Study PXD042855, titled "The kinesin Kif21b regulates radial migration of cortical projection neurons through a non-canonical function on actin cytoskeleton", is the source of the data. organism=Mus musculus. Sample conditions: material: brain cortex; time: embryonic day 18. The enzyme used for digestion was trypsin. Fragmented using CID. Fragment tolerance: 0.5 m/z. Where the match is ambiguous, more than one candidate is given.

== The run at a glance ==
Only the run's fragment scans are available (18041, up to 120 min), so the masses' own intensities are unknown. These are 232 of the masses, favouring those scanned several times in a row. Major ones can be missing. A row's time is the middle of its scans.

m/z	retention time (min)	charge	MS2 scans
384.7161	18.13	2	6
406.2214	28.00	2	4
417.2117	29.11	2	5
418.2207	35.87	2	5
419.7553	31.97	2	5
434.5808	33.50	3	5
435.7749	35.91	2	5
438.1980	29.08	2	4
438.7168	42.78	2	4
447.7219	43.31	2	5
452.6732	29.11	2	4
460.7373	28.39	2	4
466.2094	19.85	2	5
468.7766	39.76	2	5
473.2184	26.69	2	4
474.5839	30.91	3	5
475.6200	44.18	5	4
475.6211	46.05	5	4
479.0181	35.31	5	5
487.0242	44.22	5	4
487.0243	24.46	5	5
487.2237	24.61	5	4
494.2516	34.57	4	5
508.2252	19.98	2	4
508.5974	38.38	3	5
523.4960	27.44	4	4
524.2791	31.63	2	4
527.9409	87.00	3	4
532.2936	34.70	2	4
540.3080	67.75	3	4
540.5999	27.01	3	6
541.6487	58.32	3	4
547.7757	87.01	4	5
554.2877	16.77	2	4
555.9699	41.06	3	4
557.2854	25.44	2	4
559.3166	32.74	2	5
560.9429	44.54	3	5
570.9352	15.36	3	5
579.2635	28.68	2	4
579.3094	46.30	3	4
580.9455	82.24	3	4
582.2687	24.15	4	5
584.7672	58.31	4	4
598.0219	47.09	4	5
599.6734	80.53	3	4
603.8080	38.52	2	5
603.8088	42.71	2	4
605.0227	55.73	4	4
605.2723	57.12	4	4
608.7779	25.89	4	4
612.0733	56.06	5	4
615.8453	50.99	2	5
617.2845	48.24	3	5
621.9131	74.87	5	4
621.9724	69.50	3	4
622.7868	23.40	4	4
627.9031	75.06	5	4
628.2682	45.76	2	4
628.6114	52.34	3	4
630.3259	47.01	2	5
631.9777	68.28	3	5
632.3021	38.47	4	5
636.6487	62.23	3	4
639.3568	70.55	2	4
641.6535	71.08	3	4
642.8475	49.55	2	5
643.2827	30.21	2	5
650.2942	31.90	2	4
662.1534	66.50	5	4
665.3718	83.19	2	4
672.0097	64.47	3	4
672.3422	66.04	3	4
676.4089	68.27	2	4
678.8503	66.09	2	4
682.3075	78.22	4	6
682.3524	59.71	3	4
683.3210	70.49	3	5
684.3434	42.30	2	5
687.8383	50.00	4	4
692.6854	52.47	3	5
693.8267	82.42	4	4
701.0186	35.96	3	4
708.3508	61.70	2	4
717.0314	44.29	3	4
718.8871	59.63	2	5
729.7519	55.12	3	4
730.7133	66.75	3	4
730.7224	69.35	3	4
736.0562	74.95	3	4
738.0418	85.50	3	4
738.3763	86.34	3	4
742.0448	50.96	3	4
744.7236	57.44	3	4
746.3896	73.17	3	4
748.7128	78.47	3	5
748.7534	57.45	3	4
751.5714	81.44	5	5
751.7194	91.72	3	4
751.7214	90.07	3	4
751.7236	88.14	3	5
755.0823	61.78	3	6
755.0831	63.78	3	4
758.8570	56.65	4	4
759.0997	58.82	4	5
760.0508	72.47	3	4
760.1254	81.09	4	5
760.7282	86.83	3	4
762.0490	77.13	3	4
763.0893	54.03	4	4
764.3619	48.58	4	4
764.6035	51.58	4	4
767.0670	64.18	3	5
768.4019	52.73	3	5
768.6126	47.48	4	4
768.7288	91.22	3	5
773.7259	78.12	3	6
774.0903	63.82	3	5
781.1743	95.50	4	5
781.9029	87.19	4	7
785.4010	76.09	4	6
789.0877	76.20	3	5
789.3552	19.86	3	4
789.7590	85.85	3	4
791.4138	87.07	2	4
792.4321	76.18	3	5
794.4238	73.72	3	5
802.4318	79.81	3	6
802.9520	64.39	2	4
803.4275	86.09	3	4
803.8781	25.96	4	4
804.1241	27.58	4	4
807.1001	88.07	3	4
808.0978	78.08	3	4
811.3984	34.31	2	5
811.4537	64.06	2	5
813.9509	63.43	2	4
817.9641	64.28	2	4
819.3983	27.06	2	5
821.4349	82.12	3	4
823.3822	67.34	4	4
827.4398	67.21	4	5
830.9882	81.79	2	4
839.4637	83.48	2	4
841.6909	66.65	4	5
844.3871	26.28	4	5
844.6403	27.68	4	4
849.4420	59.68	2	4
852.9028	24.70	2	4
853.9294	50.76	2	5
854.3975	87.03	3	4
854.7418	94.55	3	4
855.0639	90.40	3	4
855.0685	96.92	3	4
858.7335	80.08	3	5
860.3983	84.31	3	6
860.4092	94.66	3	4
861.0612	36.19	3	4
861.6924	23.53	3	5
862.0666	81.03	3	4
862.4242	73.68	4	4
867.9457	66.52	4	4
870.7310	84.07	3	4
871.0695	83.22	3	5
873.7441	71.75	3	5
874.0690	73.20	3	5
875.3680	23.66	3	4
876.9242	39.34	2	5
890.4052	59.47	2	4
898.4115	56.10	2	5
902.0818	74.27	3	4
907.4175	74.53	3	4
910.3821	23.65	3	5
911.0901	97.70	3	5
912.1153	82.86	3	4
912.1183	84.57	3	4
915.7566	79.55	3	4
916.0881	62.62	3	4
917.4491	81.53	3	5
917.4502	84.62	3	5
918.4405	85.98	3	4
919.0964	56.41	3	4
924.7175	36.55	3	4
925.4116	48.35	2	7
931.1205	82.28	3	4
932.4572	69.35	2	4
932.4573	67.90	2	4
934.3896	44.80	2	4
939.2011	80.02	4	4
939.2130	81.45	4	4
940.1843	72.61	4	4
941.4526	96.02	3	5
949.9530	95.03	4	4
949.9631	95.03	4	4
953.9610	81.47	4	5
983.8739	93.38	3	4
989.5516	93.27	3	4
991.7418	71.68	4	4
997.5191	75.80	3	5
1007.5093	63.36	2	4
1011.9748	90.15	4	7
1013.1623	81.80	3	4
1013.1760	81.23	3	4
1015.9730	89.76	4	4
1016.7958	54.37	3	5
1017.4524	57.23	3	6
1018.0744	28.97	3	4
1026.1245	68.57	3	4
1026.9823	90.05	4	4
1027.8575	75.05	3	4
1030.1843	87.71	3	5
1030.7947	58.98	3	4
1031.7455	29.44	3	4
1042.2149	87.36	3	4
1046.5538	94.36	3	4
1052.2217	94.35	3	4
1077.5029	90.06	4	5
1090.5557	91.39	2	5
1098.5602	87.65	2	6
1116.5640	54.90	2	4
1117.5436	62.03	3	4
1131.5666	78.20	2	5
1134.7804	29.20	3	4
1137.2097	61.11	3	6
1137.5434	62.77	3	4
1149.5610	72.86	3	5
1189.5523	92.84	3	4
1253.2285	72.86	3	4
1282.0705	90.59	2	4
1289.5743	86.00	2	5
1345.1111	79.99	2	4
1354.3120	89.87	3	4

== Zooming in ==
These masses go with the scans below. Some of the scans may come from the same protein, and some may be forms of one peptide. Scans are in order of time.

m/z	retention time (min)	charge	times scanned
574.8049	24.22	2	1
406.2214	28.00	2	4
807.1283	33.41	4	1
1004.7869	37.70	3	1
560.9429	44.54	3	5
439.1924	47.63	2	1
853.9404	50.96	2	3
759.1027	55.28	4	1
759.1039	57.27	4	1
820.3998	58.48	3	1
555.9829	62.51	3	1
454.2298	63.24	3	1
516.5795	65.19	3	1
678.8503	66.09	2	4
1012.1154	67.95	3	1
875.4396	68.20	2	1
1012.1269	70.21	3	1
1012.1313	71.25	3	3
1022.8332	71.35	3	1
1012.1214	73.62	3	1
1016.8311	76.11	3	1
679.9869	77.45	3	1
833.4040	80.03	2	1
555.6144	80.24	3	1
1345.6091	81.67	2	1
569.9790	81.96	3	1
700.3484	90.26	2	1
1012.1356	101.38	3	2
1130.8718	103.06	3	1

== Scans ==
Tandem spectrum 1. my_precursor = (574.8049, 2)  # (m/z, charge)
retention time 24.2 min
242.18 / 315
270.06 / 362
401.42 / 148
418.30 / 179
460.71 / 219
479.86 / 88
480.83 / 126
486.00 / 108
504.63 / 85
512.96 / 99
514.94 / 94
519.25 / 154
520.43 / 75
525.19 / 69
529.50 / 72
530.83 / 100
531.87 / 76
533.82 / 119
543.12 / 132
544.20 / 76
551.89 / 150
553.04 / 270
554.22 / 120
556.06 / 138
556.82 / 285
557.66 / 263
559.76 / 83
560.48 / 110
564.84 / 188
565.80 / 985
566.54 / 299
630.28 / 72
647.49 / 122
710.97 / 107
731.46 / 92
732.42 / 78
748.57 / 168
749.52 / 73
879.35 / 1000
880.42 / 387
Proposed peptide: (cam)-IVMTQTPSSK 65%
Peak labels:
242.18  a2
270.06  b2
401.42  b3
418.30  y4
519.25  y5
565.80  p-H2O^2+
647.49  y6
731.46  b6
748.57  y7
749.52  y7 isotope
879.35  y8
880.42  y8 isotope

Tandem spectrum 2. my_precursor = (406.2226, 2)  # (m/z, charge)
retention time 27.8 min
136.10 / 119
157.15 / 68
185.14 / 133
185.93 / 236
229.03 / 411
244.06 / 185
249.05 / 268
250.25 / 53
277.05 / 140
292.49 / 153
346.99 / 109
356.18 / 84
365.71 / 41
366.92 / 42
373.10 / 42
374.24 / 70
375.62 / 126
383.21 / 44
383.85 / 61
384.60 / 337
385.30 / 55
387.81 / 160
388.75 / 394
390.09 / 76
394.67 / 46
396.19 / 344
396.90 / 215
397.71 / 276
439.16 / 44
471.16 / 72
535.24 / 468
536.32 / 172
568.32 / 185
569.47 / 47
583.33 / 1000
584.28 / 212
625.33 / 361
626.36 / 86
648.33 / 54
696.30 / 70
Proposed peptide: (carb)-GQPLEPK 85%
Peak labels:
229.03  b2
244.06  y2
292.49  y5^2+
356.18  y3-NH3 or y6^2+
373.10  y3
439.16  b4
568.32  b5
569.47  b5 isotope
583.33  y5
584.28  y5 isotope
648.33  b6-NH3

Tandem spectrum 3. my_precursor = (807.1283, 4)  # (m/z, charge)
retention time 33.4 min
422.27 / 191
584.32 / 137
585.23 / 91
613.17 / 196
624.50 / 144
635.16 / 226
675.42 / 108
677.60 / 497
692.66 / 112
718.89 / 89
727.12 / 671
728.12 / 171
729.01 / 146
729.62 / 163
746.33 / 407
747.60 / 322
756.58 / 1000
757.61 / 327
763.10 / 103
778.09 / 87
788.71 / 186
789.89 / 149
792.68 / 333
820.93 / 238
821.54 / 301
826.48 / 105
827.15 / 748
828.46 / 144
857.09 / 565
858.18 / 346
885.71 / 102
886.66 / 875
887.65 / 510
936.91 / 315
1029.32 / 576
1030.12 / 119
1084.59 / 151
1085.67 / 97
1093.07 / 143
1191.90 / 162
Proposed peptide: RPQYSNPPVQGEVMEGADN(deam)QGAGEQGRPVR isolated at M+1 25%; else RPQYSNPPVQ(deam)GEVMEGADNQGAGEQ(deam)GRPVR 15%; else RPQYSNPPVQ(deam)GEVMEGADNQ(deam)GAGEQGRPVR 15%; else RPQYSNPPVQ(deam)GEVMEGADN(deam)QGAGEQGRPVR 10%
Source protein: Y-box-binding protein 1 (Ybx1, P62960), if the peptide is right
Peak labels under the best match:
422.27  b7^2+
584.32  y5
613.17  b11^2+
677.60  b12^2+
727.12  b13^2+
729.62  y21^3+
746.33  b6
792.68  b14^2+
821.54  y16^2+
826.48  b7-NH3
827.15  y24^3+
857.09  b15^2+
885.71  b16^2+
886.66  y17^2+
936.91  y18^2+
1029.32  y20^2+
1084.59  y21-H2O^2+
1191.90  y23^2+

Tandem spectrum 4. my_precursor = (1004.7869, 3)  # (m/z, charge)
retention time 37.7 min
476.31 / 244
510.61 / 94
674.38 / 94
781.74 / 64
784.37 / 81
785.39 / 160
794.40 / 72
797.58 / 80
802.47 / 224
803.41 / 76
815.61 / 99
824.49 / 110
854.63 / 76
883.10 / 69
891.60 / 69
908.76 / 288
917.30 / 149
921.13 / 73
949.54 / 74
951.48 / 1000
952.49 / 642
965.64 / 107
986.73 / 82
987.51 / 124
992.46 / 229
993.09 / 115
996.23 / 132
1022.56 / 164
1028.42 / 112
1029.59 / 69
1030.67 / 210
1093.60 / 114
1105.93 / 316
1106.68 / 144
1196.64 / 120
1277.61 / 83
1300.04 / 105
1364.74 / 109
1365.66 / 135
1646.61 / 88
Proposed peptide: SEGAAEEQPEPAPAPEQEAAAPGPAAGGEAPK isolated at M+1 75%; else SEGAAEEQPEPAPAPEQ(deam)EAAAPGPAAGGEAPK 10%
Deamidation and a 13C precursor both add about 1 Da.
Source protein: Brain acid soluble protein 1 (Basp1, Q91XV3)
Peak labels under the best match:
476.31  y11^2+
674.38  b7
784.37  b8-H2O
785.39  b8-NH3
797.58  y9
802.47  b8
803.41  b8 isotope
815.61  y18-H2O^2+
824.49  y18^2+
854.63  y10
908.76  y20^2+
951.48  y11
952.49  y11 isotope
986.73  b20-H2O^2+
992.46  y22^2+
1022.56  y12
1028.42  b10
1029.59  b10 isotope
1093.60  y13
1105.93  y24^2+
1196.64  b12
1364.74  b14

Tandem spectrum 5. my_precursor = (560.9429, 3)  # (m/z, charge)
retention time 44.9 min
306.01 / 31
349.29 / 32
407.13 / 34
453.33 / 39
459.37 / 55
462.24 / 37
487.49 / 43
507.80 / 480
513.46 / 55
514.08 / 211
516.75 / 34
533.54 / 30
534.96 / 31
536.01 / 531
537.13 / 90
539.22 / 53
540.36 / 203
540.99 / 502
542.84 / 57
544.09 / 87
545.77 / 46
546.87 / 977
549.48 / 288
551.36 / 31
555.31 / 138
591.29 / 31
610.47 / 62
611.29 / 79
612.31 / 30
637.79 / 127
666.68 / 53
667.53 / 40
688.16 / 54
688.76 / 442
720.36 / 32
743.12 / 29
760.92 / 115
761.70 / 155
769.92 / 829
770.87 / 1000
Proposed peptide: (carb)-VYTM(ox)GPPREELSSR 90%
Peak labels:
349.29  y3
407.13  b3
462.24  y4
487.49  y8^2+
536.01  y9^2+
545.77  b9^2+
591.29  y5
610.47  b10^2+
611.29  b5
612.31  b5 isotope
637.79  y11^2+
688.76  y12^2+
720.36  y6
760.92  y13-H2O^2+
769.92  y13^2+

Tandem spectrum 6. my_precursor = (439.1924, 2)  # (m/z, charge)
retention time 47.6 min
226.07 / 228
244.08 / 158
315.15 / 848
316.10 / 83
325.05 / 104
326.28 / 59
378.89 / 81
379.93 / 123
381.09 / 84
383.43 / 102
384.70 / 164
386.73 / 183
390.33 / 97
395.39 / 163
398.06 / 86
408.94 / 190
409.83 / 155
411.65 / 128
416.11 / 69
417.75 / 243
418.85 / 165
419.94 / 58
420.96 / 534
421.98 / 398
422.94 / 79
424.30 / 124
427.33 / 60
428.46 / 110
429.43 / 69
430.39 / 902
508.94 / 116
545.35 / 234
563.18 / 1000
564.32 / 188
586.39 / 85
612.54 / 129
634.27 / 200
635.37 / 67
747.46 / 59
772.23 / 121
Proposed peptide: (carb)-SLAPAEC(cam)S 85%
Peak labels:
226.07  b2-H2O
244.08  b2
315.15  b3
430.39  p-H2O^2+
563.18  y5
564.32  y5 isotope
634.27  y6
635.37  y6 isotope
747.46  y7
772.23  b7

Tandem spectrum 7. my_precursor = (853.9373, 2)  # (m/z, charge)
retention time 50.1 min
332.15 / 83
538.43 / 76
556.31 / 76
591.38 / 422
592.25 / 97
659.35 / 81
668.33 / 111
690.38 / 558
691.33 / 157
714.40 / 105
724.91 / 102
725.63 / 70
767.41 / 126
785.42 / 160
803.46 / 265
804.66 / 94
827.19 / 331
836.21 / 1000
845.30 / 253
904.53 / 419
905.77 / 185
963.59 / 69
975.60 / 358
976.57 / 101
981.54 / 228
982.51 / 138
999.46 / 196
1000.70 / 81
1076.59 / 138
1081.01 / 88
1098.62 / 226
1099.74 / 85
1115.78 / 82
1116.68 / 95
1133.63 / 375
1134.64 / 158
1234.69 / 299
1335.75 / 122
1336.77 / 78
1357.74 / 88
Proposed peptide: EELTTGTATIVC(cam)VANK 99%
Peak labels:
332.15  y3
556.31  b5-H2O
591.38  y5
592.25  y5 isotope
659.35  y13-H2O^2+
668.33  y13^2+
690.38  y6
691.33  y6 isotope
714.40  b7-H2O
724.91  y14^2+
785.42  b8-H2O
803.46  y7 or b8
845.30  p-H2O^2+
904.53  y8
975.60  y9
976.57  y9 isotope
999.46  b10-H2O
1076.59  y10
1098.62  b11-H2O
1099.74  b11-H2O isotope
1116.68  b11
1133.63  y11
1134.64  y11 isotope
1234.69  y12
1335.75  y13
1336.77  y13 isotope
1357.74  b13-H2O

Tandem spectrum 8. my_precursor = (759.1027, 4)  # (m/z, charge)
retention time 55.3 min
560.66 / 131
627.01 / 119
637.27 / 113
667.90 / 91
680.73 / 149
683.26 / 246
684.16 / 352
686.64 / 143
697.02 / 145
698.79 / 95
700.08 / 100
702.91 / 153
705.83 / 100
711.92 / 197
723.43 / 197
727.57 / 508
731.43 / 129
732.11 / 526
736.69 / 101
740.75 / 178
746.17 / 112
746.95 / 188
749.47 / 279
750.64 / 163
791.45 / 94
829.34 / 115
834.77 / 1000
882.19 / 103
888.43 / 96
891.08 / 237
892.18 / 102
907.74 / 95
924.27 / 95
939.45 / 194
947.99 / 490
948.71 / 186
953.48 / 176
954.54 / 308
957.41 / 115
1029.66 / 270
Proposed peptide: TPQNSADC(cam)TYNLSSTLTLTSTQYNSHK isolated at M+1 35%; else TPQNSADC(cam)TYNLSSTLTLTSTQ(deam)YNSHK 5%; else TPQNSADC(cam)TYNLSSTLTLTSTQYN(deam)SHK 5%
Peak labels under the best match:
834.77  y15^2+
891.08  y16^2+
947.99  y17^2+
957.41  b9-H2O
1029.66  y18^2+

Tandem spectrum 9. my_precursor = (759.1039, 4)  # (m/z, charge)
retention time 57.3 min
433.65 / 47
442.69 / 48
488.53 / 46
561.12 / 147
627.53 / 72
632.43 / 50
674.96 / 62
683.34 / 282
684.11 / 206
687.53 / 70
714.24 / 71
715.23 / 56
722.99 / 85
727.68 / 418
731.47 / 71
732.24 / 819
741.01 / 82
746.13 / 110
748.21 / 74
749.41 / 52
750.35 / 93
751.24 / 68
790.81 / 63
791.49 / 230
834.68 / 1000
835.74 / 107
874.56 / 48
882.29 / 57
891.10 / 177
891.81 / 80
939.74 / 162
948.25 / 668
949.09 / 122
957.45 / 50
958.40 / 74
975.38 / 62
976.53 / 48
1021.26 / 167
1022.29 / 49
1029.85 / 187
Proposed peptide: TPQNSADC(cam)TYNLSSTLTLTSTQYNSHK isolated at M+1 25%; else TPQNSADC(cam)TYNLSSTLTLTSTQYN(deam)SHK 20%; else TPQNSADC(cam)TYNLSSTLTLTSTQ(deam)YNSHK 20%; else TPQNSADC(cam)TYN(deam)LSSTLTLTSTQYNSHK 10%
Peak labels under the best match:
683.34  b12^2+
714.24  b7
790.81  y14^2+
834.68  y15^2+
891.10  y16^2+
948.25  y17^2+
957.45  b9-H2O
958.40  b9-NH3
975.38  b9
976.53  b9 isotope
1029.85  y18^2+

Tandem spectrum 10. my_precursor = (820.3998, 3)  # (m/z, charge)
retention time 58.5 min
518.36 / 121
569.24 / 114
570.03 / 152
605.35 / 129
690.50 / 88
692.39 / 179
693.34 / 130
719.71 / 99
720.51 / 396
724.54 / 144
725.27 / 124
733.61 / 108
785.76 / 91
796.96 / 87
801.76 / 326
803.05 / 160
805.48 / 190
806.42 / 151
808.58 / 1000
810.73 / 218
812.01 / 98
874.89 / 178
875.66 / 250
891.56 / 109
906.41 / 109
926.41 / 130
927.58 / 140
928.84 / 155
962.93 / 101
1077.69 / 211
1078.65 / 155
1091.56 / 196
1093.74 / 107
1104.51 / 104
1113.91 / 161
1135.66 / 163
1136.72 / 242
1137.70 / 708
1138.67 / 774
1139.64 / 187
Proposed peptide: MSGDLSSNVTVSVTSSTISSNVASK isolated at M+1 70%; else MSGDLSSN(deam)VTVSVTSSTISSNVASK 10%
Deamidation and a 13C precursor both add about 1 Da.
Source protein: Keratin, type II cytoskeletal 2 epidermal (KRT2, P35908, Homo sapiens) (or a close relative), a common contaminant
Peak labels under the best match:
518.36  y5
605.35  y6
692.39  y7
724.54  b15-H2O^2+
733.61  b15^2+
805.48  y8
906.41  y9
927.58  b19^2+
1077.69  b22^2+
1091.56  b11

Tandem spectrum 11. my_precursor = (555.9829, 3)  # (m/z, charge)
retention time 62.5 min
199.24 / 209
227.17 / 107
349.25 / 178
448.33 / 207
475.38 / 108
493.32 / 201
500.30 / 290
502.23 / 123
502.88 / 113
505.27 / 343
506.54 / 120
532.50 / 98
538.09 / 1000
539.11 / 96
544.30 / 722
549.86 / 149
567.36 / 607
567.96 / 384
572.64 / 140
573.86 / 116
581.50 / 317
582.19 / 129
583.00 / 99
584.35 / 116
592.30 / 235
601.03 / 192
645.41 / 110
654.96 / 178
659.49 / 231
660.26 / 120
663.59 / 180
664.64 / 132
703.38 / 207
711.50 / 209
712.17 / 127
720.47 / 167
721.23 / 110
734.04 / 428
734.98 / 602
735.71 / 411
Proposed peptide: LLIYKASTLASGVSSR 99%
Peak labels:
199.24  a2
227.17  b2
349.25  y3
448.33  y4
502.23  b9^2+
505.27  y5
538.09  b10^2+
581.50  b11^2+
592.30  y6
601.03  b12-H2O^2+
645.41  y7-H2O
659.49  b13^2+
663.59  y7
720.47  y14^2+

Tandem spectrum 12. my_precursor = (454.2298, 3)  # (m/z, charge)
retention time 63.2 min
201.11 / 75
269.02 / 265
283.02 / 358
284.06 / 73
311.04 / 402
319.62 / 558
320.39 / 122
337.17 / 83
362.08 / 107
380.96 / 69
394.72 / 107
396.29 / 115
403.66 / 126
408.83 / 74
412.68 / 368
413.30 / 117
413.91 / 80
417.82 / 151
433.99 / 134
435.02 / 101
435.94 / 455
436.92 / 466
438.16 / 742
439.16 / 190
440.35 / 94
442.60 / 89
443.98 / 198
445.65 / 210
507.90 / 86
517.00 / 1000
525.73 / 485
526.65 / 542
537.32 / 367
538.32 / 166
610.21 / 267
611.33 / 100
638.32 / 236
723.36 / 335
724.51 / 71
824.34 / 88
Proposed peptide: FYPSDITVTW(kyn)K 90%
Peak labels:
269.02  y4^2+
283.02  a2
311.04  b2
319.62  y5^2+
337.17  y2
362.08  b6^2+
403.66  b7-H2O^2+
412.68  b7^2+
433.99  y7^2+
438.16  y3
439.16  y3 isotope
525.73  y9^2+
537.32  y4
538.32  y4 isotope
610.21  b5
611.33  b5 isotope
638.32  y5
723.36  b6
724.51  b6 isotope
824.34  b7

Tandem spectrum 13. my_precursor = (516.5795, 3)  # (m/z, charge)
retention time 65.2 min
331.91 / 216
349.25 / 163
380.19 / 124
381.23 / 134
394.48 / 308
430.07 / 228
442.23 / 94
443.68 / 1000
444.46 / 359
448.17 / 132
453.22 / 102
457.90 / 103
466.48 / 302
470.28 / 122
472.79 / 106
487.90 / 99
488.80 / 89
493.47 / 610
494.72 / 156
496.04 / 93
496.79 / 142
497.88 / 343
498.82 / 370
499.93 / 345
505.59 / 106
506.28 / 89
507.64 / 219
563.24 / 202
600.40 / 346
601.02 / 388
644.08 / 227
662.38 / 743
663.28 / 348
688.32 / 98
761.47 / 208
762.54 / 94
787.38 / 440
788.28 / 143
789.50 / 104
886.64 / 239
Proposed peptide: TPEVTC(cam)VVVDVSQD 90%
Peak labels:
349.25  y3
394.48  b7^2+
443.68  b8^2+
448.17  y4
493.47  b9^2+
563.24  y5
600.40  b11^2+
644.08  b12^2+
662.38  y6
663.28  y6 isotope
688.32  b6
761.47  y7
762.54  y7 isotope
787.38  b7
788.28  b7 isotope
886.64  b8

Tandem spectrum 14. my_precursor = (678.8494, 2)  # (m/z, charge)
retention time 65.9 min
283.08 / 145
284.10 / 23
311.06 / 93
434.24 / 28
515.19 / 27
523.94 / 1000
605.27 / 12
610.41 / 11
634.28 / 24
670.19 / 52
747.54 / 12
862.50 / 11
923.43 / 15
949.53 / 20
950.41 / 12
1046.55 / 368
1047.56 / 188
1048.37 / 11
Compared with scan 12, the neutral mass is about 3.98 Da lighter. Recurring here: scan 12's b2. Shifted by that mass, divided by the ion's charge: that scan's y3 to 434.24, y5 to 634.28, y9^2+ to 523.94.
Proposed peptide: FYPSDITVTWK 99%
Peak labels:
283.08  a2
311.06  b2
434.24  y3
523.94  y9^2+
634.28  y5
862.50  y7
923.43  b8
949.53  y8
950.41  y8 isotope
1046.55  y9
1047.56  y9 isotope

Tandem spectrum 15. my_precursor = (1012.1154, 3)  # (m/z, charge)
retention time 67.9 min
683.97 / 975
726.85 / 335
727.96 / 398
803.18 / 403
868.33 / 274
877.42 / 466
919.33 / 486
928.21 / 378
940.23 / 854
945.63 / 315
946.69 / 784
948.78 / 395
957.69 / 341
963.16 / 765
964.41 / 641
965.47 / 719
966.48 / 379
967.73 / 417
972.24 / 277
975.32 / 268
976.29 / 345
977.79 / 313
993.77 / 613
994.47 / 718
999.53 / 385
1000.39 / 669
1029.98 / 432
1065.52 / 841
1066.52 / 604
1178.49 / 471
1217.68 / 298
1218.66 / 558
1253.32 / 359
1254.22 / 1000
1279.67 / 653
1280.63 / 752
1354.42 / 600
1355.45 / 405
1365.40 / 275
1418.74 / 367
Proposed peptide: TPQNSADC(cam)TYN(deam)LSSTLTLTSTQYNSHK isolated at M+1 20%; else TPQNSADC(cam)TYNLSSTLTLTSTQ(deam)YNSHK isolated at M+1 15%; else TPQN(deam)SADC(cam)TYN(deam)LSSTLTLTSTQYNSHK 10%; else TPQ(deam)NSADC(cam)TYN(deam)LSSTLTLTSTQYNSHK 10%
Peak labels under the best match:
877.42  y7
948.78  y17^2+
964.41  y8
972.24  y26-H2O^3+
975.32  b9
1029.98  y18^2+
1065.52  y9
1066.52  y9 isotope
1178.49  y10
1279.67  y11
1354.42  y24^2+

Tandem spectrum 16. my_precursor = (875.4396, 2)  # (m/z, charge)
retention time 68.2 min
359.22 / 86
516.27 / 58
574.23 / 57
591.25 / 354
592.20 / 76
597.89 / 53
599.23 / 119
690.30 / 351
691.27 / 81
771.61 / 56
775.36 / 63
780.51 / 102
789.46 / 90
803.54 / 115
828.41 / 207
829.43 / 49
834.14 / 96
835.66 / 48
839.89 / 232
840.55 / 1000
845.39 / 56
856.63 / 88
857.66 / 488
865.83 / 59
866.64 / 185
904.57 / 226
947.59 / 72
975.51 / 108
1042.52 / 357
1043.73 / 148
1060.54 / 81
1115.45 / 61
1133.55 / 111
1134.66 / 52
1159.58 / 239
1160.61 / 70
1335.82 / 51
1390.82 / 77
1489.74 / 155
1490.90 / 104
Against scan 7, the neutral mass is about 43.00 Da heavier. Recurring here: that scan's y5, y6, y8, y9, y11 and y13. Shifted by that mass: scan 7's b11 to 1159.58.
Proposed peptide: (carb)-EELTTGTATIVC(cam)VANK 90%
Peak labels:
516.27  b4
574.23  y5-NH3
591.25  y5
592.20  y5 isotope
599.23  b5-H2O
690.30  y6
691.27  y6 isotope
775.36  b7
780.51  y15-H2O^2+
789.46  y15^2+
803.54  y7
828.41  b8-H2O
829.43  b8-H2O isotope
866.64  p-H2O^2+
904.57  y8
947.59  b9
975.51  y9
1042.52  b10-H2O
1060.54  b10
1115.45  y11-H2O
1133.55  y11
1134.66  y11 isotope
1159.58  b11
1160.61  b11 isotope
1335.82  y13
1390.82  a13
1489.74  b14
1490.90  b14 isotope

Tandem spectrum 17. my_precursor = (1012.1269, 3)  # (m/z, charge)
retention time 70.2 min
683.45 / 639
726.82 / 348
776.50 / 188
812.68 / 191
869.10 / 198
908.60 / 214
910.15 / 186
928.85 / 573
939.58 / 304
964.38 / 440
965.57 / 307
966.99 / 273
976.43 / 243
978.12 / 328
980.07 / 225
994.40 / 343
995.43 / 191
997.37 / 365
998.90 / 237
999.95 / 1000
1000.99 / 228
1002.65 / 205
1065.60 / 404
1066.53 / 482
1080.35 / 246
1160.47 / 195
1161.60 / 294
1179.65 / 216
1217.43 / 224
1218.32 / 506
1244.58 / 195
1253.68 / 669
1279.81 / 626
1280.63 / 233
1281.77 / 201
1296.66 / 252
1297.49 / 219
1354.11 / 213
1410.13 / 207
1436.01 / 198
Proposed peptide: TPQNSADC(cam)TYNLSSTLTLTSTQ(deam)YNSHK isolated at M+1 45%; else TPQ(deam)NSADC(cam)TYN(deam)LSSTLTLTSTQYNSHK 15%; else TPQN(deam)SADC(cam)TYNLSSTLTLTSTQYNSHK isolated at M+1 10%
Peak labels under the best match:
726.82  b13^2+
812.68  y21^3+
978.12  y26^3+
1066.53  y9
1160.47  y20^2+
1161.60  y10-H2O
1179.65  y10
1218.32  y21^2+
1244.58  y22-H2O^2+
1253.68  y22^2+
1354.11  y24^2+

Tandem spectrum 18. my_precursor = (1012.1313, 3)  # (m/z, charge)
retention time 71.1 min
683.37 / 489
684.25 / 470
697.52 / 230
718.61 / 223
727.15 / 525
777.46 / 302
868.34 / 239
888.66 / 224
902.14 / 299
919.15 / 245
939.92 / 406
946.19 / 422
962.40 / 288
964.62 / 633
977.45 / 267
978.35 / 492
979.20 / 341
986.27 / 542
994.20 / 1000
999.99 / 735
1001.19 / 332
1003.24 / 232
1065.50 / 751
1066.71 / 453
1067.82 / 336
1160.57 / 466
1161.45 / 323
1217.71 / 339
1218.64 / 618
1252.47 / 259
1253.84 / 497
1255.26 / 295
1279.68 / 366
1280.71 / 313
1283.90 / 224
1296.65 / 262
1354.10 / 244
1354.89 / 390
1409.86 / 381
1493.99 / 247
Proposed peptide: TPQNSADC(cam)TYNLSSTLTLTSTQYN(deam)SHK isolated at M+1 35%; else TPQN(deam)SADC(cam)TYNLSSTLTLTSTQYNSHK isolated at M+1 20%; else TPQ(deam)NSADC(cam)TYN(deam)LSSTLTLTSTQYNSHK 15%; else TPQ(deam)N(deam)SADC(cam)TYNLSSTLTLTSTQYNSHK 10%
Peak labels under the best match:
697.52  y12^2+ or b7-NH3
727.15  b13^2+
777.46  y6
868.34  b16-H2O^2+
919.15  b17-H2O^2+
946.19  y25^3+
978.35  y26^3+
1160.57  y20^2+
1252.47  b11
1253.84  y22^2+
1354.10  y24^2+

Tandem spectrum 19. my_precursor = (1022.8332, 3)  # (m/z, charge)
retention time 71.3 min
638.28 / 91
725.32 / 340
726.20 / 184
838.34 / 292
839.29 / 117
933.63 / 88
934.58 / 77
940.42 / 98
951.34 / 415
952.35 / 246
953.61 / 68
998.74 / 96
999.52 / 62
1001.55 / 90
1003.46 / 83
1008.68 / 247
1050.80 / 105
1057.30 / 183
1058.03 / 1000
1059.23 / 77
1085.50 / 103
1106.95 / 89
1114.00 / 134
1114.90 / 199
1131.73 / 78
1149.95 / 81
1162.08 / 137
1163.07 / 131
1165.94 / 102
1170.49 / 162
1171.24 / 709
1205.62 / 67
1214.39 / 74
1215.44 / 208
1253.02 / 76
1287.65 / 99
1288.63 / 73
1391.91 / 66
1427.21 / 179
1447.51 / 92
Proposed peptide: VLYDAEISQIHQSVTDTN(deam)VILSM(ox)DNSR isolated at M+1 60%; else VLYDAEISQIHQ(deam)SVTDTNVILSM(ox)DNSR isolated at M+1 25%
Source protein: Keratin, type II cytoskeletal 2 epidermal (KRT2, P35908, Homo sapiens) (or a close relative), a common contaminant
Peak labels under the best match:
638.28  y5
725.32  y6
726.20  y6 isotope
838.34  y7
839.29  y7 isotope
951.34  y8 or b17^2+
1001.55  b9-H2O
1008.68  b18^2+
1050.80  y9
1058.03  b19^2+
1114.90  b20^2+
1131.73  y20^2+
1162.08  b21-H2O^2+
1171.24  b21^2+
1205.62  b22-H2O^2+
1253.02  y22^2+
1427.21  y25^2+

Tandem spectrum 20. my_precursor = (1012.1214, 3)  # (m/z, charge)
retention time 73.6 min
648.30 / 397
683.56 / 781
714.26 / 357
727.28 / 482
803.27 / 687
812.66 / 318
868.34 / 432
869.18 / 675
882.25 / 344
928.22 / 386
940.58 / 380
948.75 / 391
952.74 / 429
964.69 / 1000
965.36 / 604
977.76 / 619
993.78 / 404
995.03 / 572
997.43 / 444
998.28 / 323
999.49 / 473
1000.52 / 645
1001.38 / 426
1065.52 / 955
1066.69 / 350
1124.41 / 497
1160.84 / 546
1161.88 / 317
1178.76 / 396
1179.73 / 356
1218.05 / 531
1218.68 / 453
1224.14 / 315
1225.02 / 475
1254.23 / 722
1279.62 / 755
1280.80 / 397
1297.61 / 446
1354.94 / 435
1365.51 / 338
Proposed peptide: TPQNSADC(cam)TYN(deam)LSSTLTLTSTQ(deam)YNSHK 25%; else TPQNSADC(cam)TYN(deam)LSSTLTLTSTQYNSHK isolated at M+1 20%; else TPQNSADC(cam)TYN(deam)LSSTLTLTSTQYN(deam)SHK 20%; else TPQNSADC(cam)TYNLSSTLTLTSTQ(deam)YNSHK isolated at M+1 5%
Peak labels under the best match:
648.30  y5
714.26  b7
727.28  b13^2+
965.36  y8
1218.68  y21^2+
1254.23  y22^2+
1297.61  y23^2+
1354.94  y24^2+

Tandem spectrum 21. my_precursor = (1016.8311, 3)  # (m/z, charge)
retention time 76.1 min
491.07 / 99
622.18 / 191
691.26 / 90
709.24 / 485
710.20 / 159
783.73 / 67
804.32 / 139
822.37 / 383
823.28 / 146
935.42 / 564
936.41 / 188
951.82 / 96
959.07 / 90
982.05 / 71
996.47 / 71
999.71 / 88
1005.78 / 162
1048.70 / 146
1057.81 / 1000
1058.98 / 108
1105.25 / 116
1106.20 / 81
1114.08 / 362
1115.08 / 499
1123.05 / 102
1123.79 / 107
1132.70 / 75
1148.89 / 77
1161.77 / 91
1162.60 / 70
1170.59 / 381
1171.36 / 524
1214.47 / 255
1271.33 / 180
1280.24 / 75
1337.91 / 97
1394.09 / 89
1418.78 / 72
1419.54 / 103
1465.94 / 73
Proposed peptide: VLYDAEISQIHQSVTDTNVILSMDNSR 90%
Source protein: Keratin, type II cytoskeletal 2 epidermal (KRT2, P35908, Homo sapiens) (or a close relative), a common contaminant
Peak labels:
491.07  y4
622.18  y5
691.26  b6
709.24  y6
710.20  y6 isotope
804.32  b7
822.37  y7
823.28  y7 isotope
935.42  y8
936.41  y8 isotope
959.07  y17^2+
1048.70  b19-H2O^2+
1057.81  b19^2+
1105.25  b20-H2O^2+
1114.08  b20^2+
1123.05  y20^2+
1132.70  b10
1161.77  b21-H2O^2+
1170.59  b21^2+
1214.47  b22^2+
1394.09  b25^2+
1418.78  y25^2+

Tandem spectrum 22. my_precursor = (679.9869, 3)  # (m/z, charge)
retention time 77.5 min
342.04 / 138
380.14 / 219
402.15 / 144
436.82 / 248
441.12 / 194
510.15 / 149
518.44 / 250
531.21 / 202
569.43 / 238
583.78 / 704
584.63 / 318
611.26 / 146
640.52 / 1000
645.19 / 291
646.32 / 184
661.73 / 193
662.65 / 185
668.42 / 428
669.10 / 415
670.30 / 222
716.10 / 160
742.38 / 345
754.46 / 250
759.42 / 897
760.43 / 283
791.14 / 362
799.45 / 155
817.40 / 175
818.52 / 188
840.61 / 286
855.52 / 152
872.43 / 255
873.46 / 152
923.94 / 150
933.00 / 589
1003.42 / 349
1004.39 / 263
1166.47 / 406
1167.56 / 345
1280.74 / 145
Proposed peptide: AAAEAANC(cam)IM(ox)EMLKDEVR 50%; else AAAEAANC(cam)IMEM(ox)LKDEVR 40%
Too few site-determining ions to place the modification firmly.
Source protein: type I protein arginine methyltransferase (Prmt1, A0A171KXD3)
Peak labels under the best match:
380.14  y6^2+ or b8^2+
436.82  b9^2+
510.15  b10^2+ or y8^2+
518.44  y4
583.78  y9^2+
640.52  y10^2+ or b12^2+
742.38  b8-NH3 or y6-NH3
759.42  y6 or b8
818.52  b15^2+
872.43  b9
873.46  b9 isotope
1166.47  y9
1167.56  y9 isotope

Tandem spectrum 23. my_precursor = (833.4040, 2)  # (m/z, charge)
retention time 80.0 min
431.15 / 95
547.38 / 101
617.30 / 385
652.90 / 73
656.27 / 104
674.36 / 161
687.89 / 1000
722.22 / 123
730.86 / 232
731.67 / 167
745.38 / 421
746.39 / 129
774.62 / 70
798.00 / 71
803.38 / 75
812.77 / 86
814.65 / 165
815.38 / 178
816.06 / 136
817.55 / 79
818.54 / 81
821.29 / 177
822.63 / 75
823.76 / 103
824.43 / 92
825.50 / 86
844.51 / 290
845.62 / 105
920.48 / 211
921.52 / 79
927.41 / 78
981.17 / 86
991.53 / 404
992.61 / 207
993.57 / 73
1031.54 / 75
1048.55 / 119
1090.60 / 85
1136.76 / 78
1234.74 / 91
Proposed peptide: GFSPADVFVQWQQR isolated at M+1 90%
Peak labels:
431.15  y3
617.30  y4
656.27  b7-H2O
674.36  b7
730.86  y12^2+
745.38  y5
746.39  y5 isotope
803.38  b8-H2O
821.29  b8
823.76  p-H2O^2+
844.51  y6
845.62  y6 isotope
920.48  b9
921.52  b9 isotope
991.53  y7
992.61  y7 isotope
1031.54  b10-NH3
1048.55  b10
1090.60  y8
1234.74  b11

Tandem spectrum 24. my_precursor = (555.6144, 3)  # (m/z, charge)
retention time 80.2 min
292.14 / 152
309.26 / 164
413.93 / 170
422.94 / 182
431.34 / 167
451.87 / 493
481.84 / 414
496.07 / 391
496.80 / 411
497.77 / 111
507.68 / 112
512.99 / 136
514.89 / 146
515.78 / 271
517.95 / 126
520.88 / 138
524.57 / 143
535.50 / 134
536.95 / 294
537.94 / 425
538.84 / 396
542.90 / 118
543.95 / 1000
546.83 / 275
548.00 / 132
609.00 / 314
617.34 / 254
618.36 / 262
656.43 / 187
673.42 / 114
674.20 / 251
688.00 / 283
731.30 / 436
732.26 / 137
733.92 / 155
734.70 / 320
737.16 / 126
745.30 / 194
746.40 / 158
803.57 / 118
Proposed peptide: GFSPADVFVQWQQR 99%
Peak labels:
292.14  b3
309.26  y4^2+
422.94  y6^2+
431.34  y3
451.87  b9-H2O^2+
496.07  y7^2+
609.00  b11-H2O^2+
617.34  y4
674.20  b7
731.30  y12^2+
745.30  y5

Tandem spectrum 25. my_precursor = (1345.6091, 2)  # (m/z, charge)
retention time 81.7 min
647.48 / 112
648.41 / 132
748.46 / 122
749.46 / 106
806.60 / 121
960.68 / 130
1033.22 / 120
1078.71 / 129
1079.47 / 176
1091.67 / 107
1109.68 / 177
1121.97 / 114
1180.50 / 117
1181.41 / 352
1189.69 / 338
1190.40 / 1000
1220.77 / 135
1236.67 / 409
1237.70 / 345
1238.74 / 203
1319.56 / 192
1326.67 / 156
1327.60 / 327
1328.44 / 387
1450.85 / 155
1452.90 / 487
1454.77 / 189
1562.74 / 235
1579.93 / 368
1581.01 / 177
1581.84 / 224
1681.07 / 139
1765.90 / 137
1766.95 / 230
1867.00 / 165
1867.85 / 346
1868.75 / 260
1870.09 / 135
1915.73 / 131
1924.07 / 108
Proposed peptide: YFPDVTVTWEVDGTTQTTGIEN(deam)SK isolated at M+1 70%; else YFPDVTVTWEVDGTTQ(deam)TTGIENSK isolated at M+1 20%
Peak labels under the best match:
648.41  y6
960.68  y9-H2O
1079.47  y10
1091.67  b9-H2O
1109.68  b9
1180.50  y11
1181.41  y22-H2O^2+
1190.40  y22^2+
1220.77  b10-H2O or y12-NH3
1237.70  y12
1452.90  b12
1766.95  y16
1867.85  y17
1868.75  y17 isotope
1924.07  b17-NH3

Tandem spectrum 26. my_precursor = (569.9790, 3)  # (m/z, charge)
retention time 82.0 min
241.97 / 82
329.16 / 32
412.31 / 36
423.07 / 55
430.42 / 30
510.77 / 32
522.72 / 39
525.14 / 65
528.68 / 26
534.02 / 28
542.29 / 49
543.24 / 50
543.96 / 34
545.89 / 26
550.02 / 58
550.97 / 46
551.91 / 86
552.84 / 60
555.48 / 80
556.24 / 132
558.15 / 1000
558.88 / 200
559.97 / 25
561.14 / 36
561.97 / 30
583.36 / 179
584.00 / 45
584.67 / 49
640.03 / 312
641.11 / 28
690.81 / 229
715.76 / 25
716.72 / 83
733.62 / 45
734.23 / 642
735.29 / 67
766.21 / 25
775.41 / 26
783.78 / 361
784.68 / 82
Proposed peptide: (carb)-VVSTLPITHQDWLR 85%
Peak labels:
241.97  b2
329.16  b3
525.14  b5-H2O
543.24  b5
583.36  y9^2+
640.03  y10^2+ or b6
690.81  y11^2+
734.23  y12^2+
783.78  y13^2+

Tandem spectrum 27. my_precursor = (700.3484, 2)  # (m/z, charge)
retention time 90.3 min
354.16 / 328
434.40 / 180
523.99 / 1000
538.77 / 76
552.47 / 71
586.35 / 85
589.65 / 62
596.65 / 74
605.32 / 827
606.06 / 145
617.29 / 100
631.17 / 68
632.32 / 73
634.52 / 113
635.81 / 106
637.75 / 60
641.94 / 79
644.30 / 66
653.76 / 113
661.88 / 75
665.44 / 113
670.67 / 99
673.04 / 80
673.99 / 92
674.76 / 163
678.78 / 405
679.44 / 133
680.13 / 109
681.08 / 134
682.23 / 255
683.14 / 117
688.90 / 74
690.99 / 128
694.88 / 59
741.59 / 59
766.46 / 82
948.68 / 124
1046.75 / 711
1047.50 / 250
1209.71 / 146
Relative to scan 14, the neutral mass is about 43.00 Da heavier. Recurring here: scan 14's y3, y5, y9 and y9^2+. Shifted by that mass: scan 14's b2 to 354.16.
Proposed peptide: (carb)-FYPSDITVTWK 85%
Peak labels:
354.16  b2
434.40  y3
523.99  y9^2+
596.65  y10-H2O^2+
605.32  y10^2+
634.52  y5
766.46  b6
948.68  b8-H2O
1046.75  y9
1209.71  y10

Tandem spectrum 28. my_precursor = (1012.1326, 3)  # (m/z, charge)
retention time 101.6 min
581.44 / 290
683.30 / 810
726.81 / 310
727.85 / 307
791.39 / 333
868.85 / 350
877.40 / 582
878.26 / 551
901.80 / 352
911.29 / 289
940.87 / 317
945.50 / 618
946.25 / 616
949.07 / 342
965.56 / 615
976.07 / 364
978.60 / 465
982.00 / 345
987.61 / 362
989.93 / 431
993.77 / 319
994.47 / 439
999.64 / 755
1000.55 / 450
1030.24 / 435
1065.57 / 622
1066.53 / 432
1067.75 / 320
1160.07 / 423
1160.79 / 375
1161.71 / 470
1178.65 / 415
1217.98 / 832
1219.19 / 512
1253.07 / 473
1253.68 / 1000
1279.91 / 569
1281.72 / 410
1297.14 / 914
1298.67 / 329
Proposed peptide: TPQNSADC(cam)TYNLSSTLTLTSTQYN(deam)SHK isolated at M+1 85%
Peak labels:
581.44  b6-H2O or y10-H2O^2+
726.81  b13^2+
791.39  y14^2+
877.40  b16^2+
965.56  y8
1030.24  y18^2+
1160.79  y20^2+
1217.98  y21^2+
1253.68  y22^2+
1297.14  y23^2+

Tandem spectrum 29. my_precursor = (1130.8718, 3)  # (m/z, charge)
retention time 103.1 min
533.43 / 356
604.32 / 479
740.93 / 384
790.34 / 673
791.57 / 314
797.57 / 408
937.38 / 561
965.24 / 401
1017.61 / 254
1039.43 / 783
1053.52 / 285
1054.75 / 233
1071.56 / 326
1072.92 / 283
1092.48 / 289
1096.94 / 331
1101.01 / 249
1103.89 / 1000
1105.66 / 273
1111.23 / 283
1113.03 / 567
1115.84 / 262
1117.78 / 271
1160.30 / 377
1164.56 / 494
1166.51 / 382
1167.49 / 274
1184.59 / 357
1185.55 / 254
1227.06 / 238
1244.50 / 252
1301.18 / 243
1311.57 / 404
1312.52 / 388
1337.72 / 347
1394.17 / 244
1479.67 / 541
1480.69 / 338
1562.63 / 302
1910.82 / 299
Proposed peptide: ATYATSDFTLLELNNAANPAFN(deam)LFWAGWDR 20%; else ATYATSDFTLLELNN(deam)AANPAFNLFWAGWDR 20%; else ATYATSDFTLLELN(deam)NAANPAFNLFWAGWDR 20%; else ATYATSDFTLLELNNAAN(deam)PAFNLFWAGWDR 10%
Too few site-determining ions to place the modification firmly.
Source protein: Protease 1 (P15636, Achromobacter lyticus), a common contaminant, if the peptide is right
Peak labels under the best match:
533.43  y4
604.32  y5
740.93  y12^2+
790.34  y6
937.38  y7
1039.43  y18^2+
1053.52  b10-H2O
1071.56  b10
1103.89  y19^2+
1160.30  y20^2+
1184.59  b11
1185.55  b11 isotope
1301.18  b24^2+
1394.17  b25^2+
1480.69  y12
1910.82  b18

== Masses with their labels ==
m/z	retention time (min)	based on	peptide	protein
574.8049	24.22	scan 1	(cam)-IVMTQTPSSK (uncertain)	-
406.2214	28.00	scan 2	(carb)-GQPLEPK	-
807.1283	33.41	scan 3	RPQYSNPPVQGEVMEGADN(deam)QGAGEQGRPVR isolated at M+1 (only a guess)	Ybx1, if the peptide is right
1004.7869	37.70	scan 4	SEGAAEEQPEPAPAPEQEAAAPGPAAGGEAPK isolated at M+1 (uncertain)	Basp1
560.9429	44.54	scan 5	(carb)-VYTM(ox)GPPREELSSR	-
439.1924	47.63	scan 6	(carb)-SLAPAEC(cam)S	-
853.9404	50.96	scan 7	EELTTGTATIVC(cam)VANK	-
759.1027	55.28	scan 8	TPQNSADC(cam)TYNLSSTLTLTSTQYNSHK isolated at M+1 (only a guess)	-
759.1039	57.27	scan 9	TPQNSADC(cam)TYNLSSTLTLTSTQYNSHK isolated at M+1 (only a guess)	-
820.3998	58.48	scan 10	MSGDLSSNVTVSVTSSTISSNVASK isolated at M+1 (uncertain)	KRT2 of Homo sapiens (or a close relative), a contaminant
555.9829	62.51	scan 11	LLIYKASTLASGVSSR	-
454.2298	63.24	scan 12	FYPSDITVTW(kyn)K	-
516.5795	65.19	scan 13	TPEVTC(cam)VVVDVSQD	-
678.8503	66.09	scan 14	FYPSDITVTWK	-
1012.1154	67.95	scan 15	TPQNSADC(cam)TYN(deam)LSSTLTLTSTQYNSHK isolated at M+1 (only a guess)	-
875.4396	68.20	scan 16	(carb)-EELTTGTATIVC(cam)VANK	-
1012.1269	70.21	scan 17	TPQNSADC(cam)TYNLSSTLTLTSTQ(deam)YNSHK isolated at M+1 (only a guess)	-
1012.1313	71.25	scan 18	TPQNSADC(cam)TYNLSSTLTLTSTQYN(deam)SHK isolated at M+1 (only a guess)	-
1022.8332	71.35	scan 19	VLYDAEISQIHQSVTDTN(deam)VILSM(ox)DNSR isolated at M+1 (uncertain)	KRT2 of Homo sapiens (or a close relative), a contaminant
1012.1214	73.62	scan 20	TPQNSADC(cam)TYN(deam)LSSTLTLTSTQ(deam)YNSHK (only a guess)	-
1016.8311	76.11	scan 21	VLYDAEISQIHQSVTDTNVILSMDNSR	KRT2 of Homo sapiens (or a close relative), a contaminant
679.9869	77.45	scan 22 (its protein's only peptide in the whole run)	AAAEAANC(cam)IM(ox)EMLKDEVR (site uncertain)	Prmt1 (rests on one peptide)
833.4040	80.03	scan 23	GFSPADVFVQWQQR isolated at M+1	-
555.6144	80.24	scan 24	GFSPADVFVQWQQR	-
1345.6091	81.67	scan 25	YFPDVTVTWEVDGTTQTTGIEN(deam)SK isolated at M+1 (uncertain)	-
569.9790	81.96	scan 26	(carb)-VVSTLPITHQDWLR	-
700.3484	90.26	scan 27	(carb)-FYPSDITVTWK	-
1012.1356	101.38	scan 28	TPQNSADC(cam)TYNLSSTLTLTSTQYN(deam)SHK isolated at M+1	-
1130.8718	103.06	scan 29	ATYATSDFTLLELNNAANPAFN(deam)LFWAGWDR (only a guess)	Protease 1 (P15636) of Achromobacter lyticus, a contaminant, if the peptide is right

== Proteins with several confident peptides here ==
- Scans 10, 19 and 21: 2 peptides of Keratin, type II cytoskeletal 2 epidermal (KRT2, P35908, Homo sapiens), a common contaminant. These scans cover residues 315-341 and 491-515 of its 639 residues.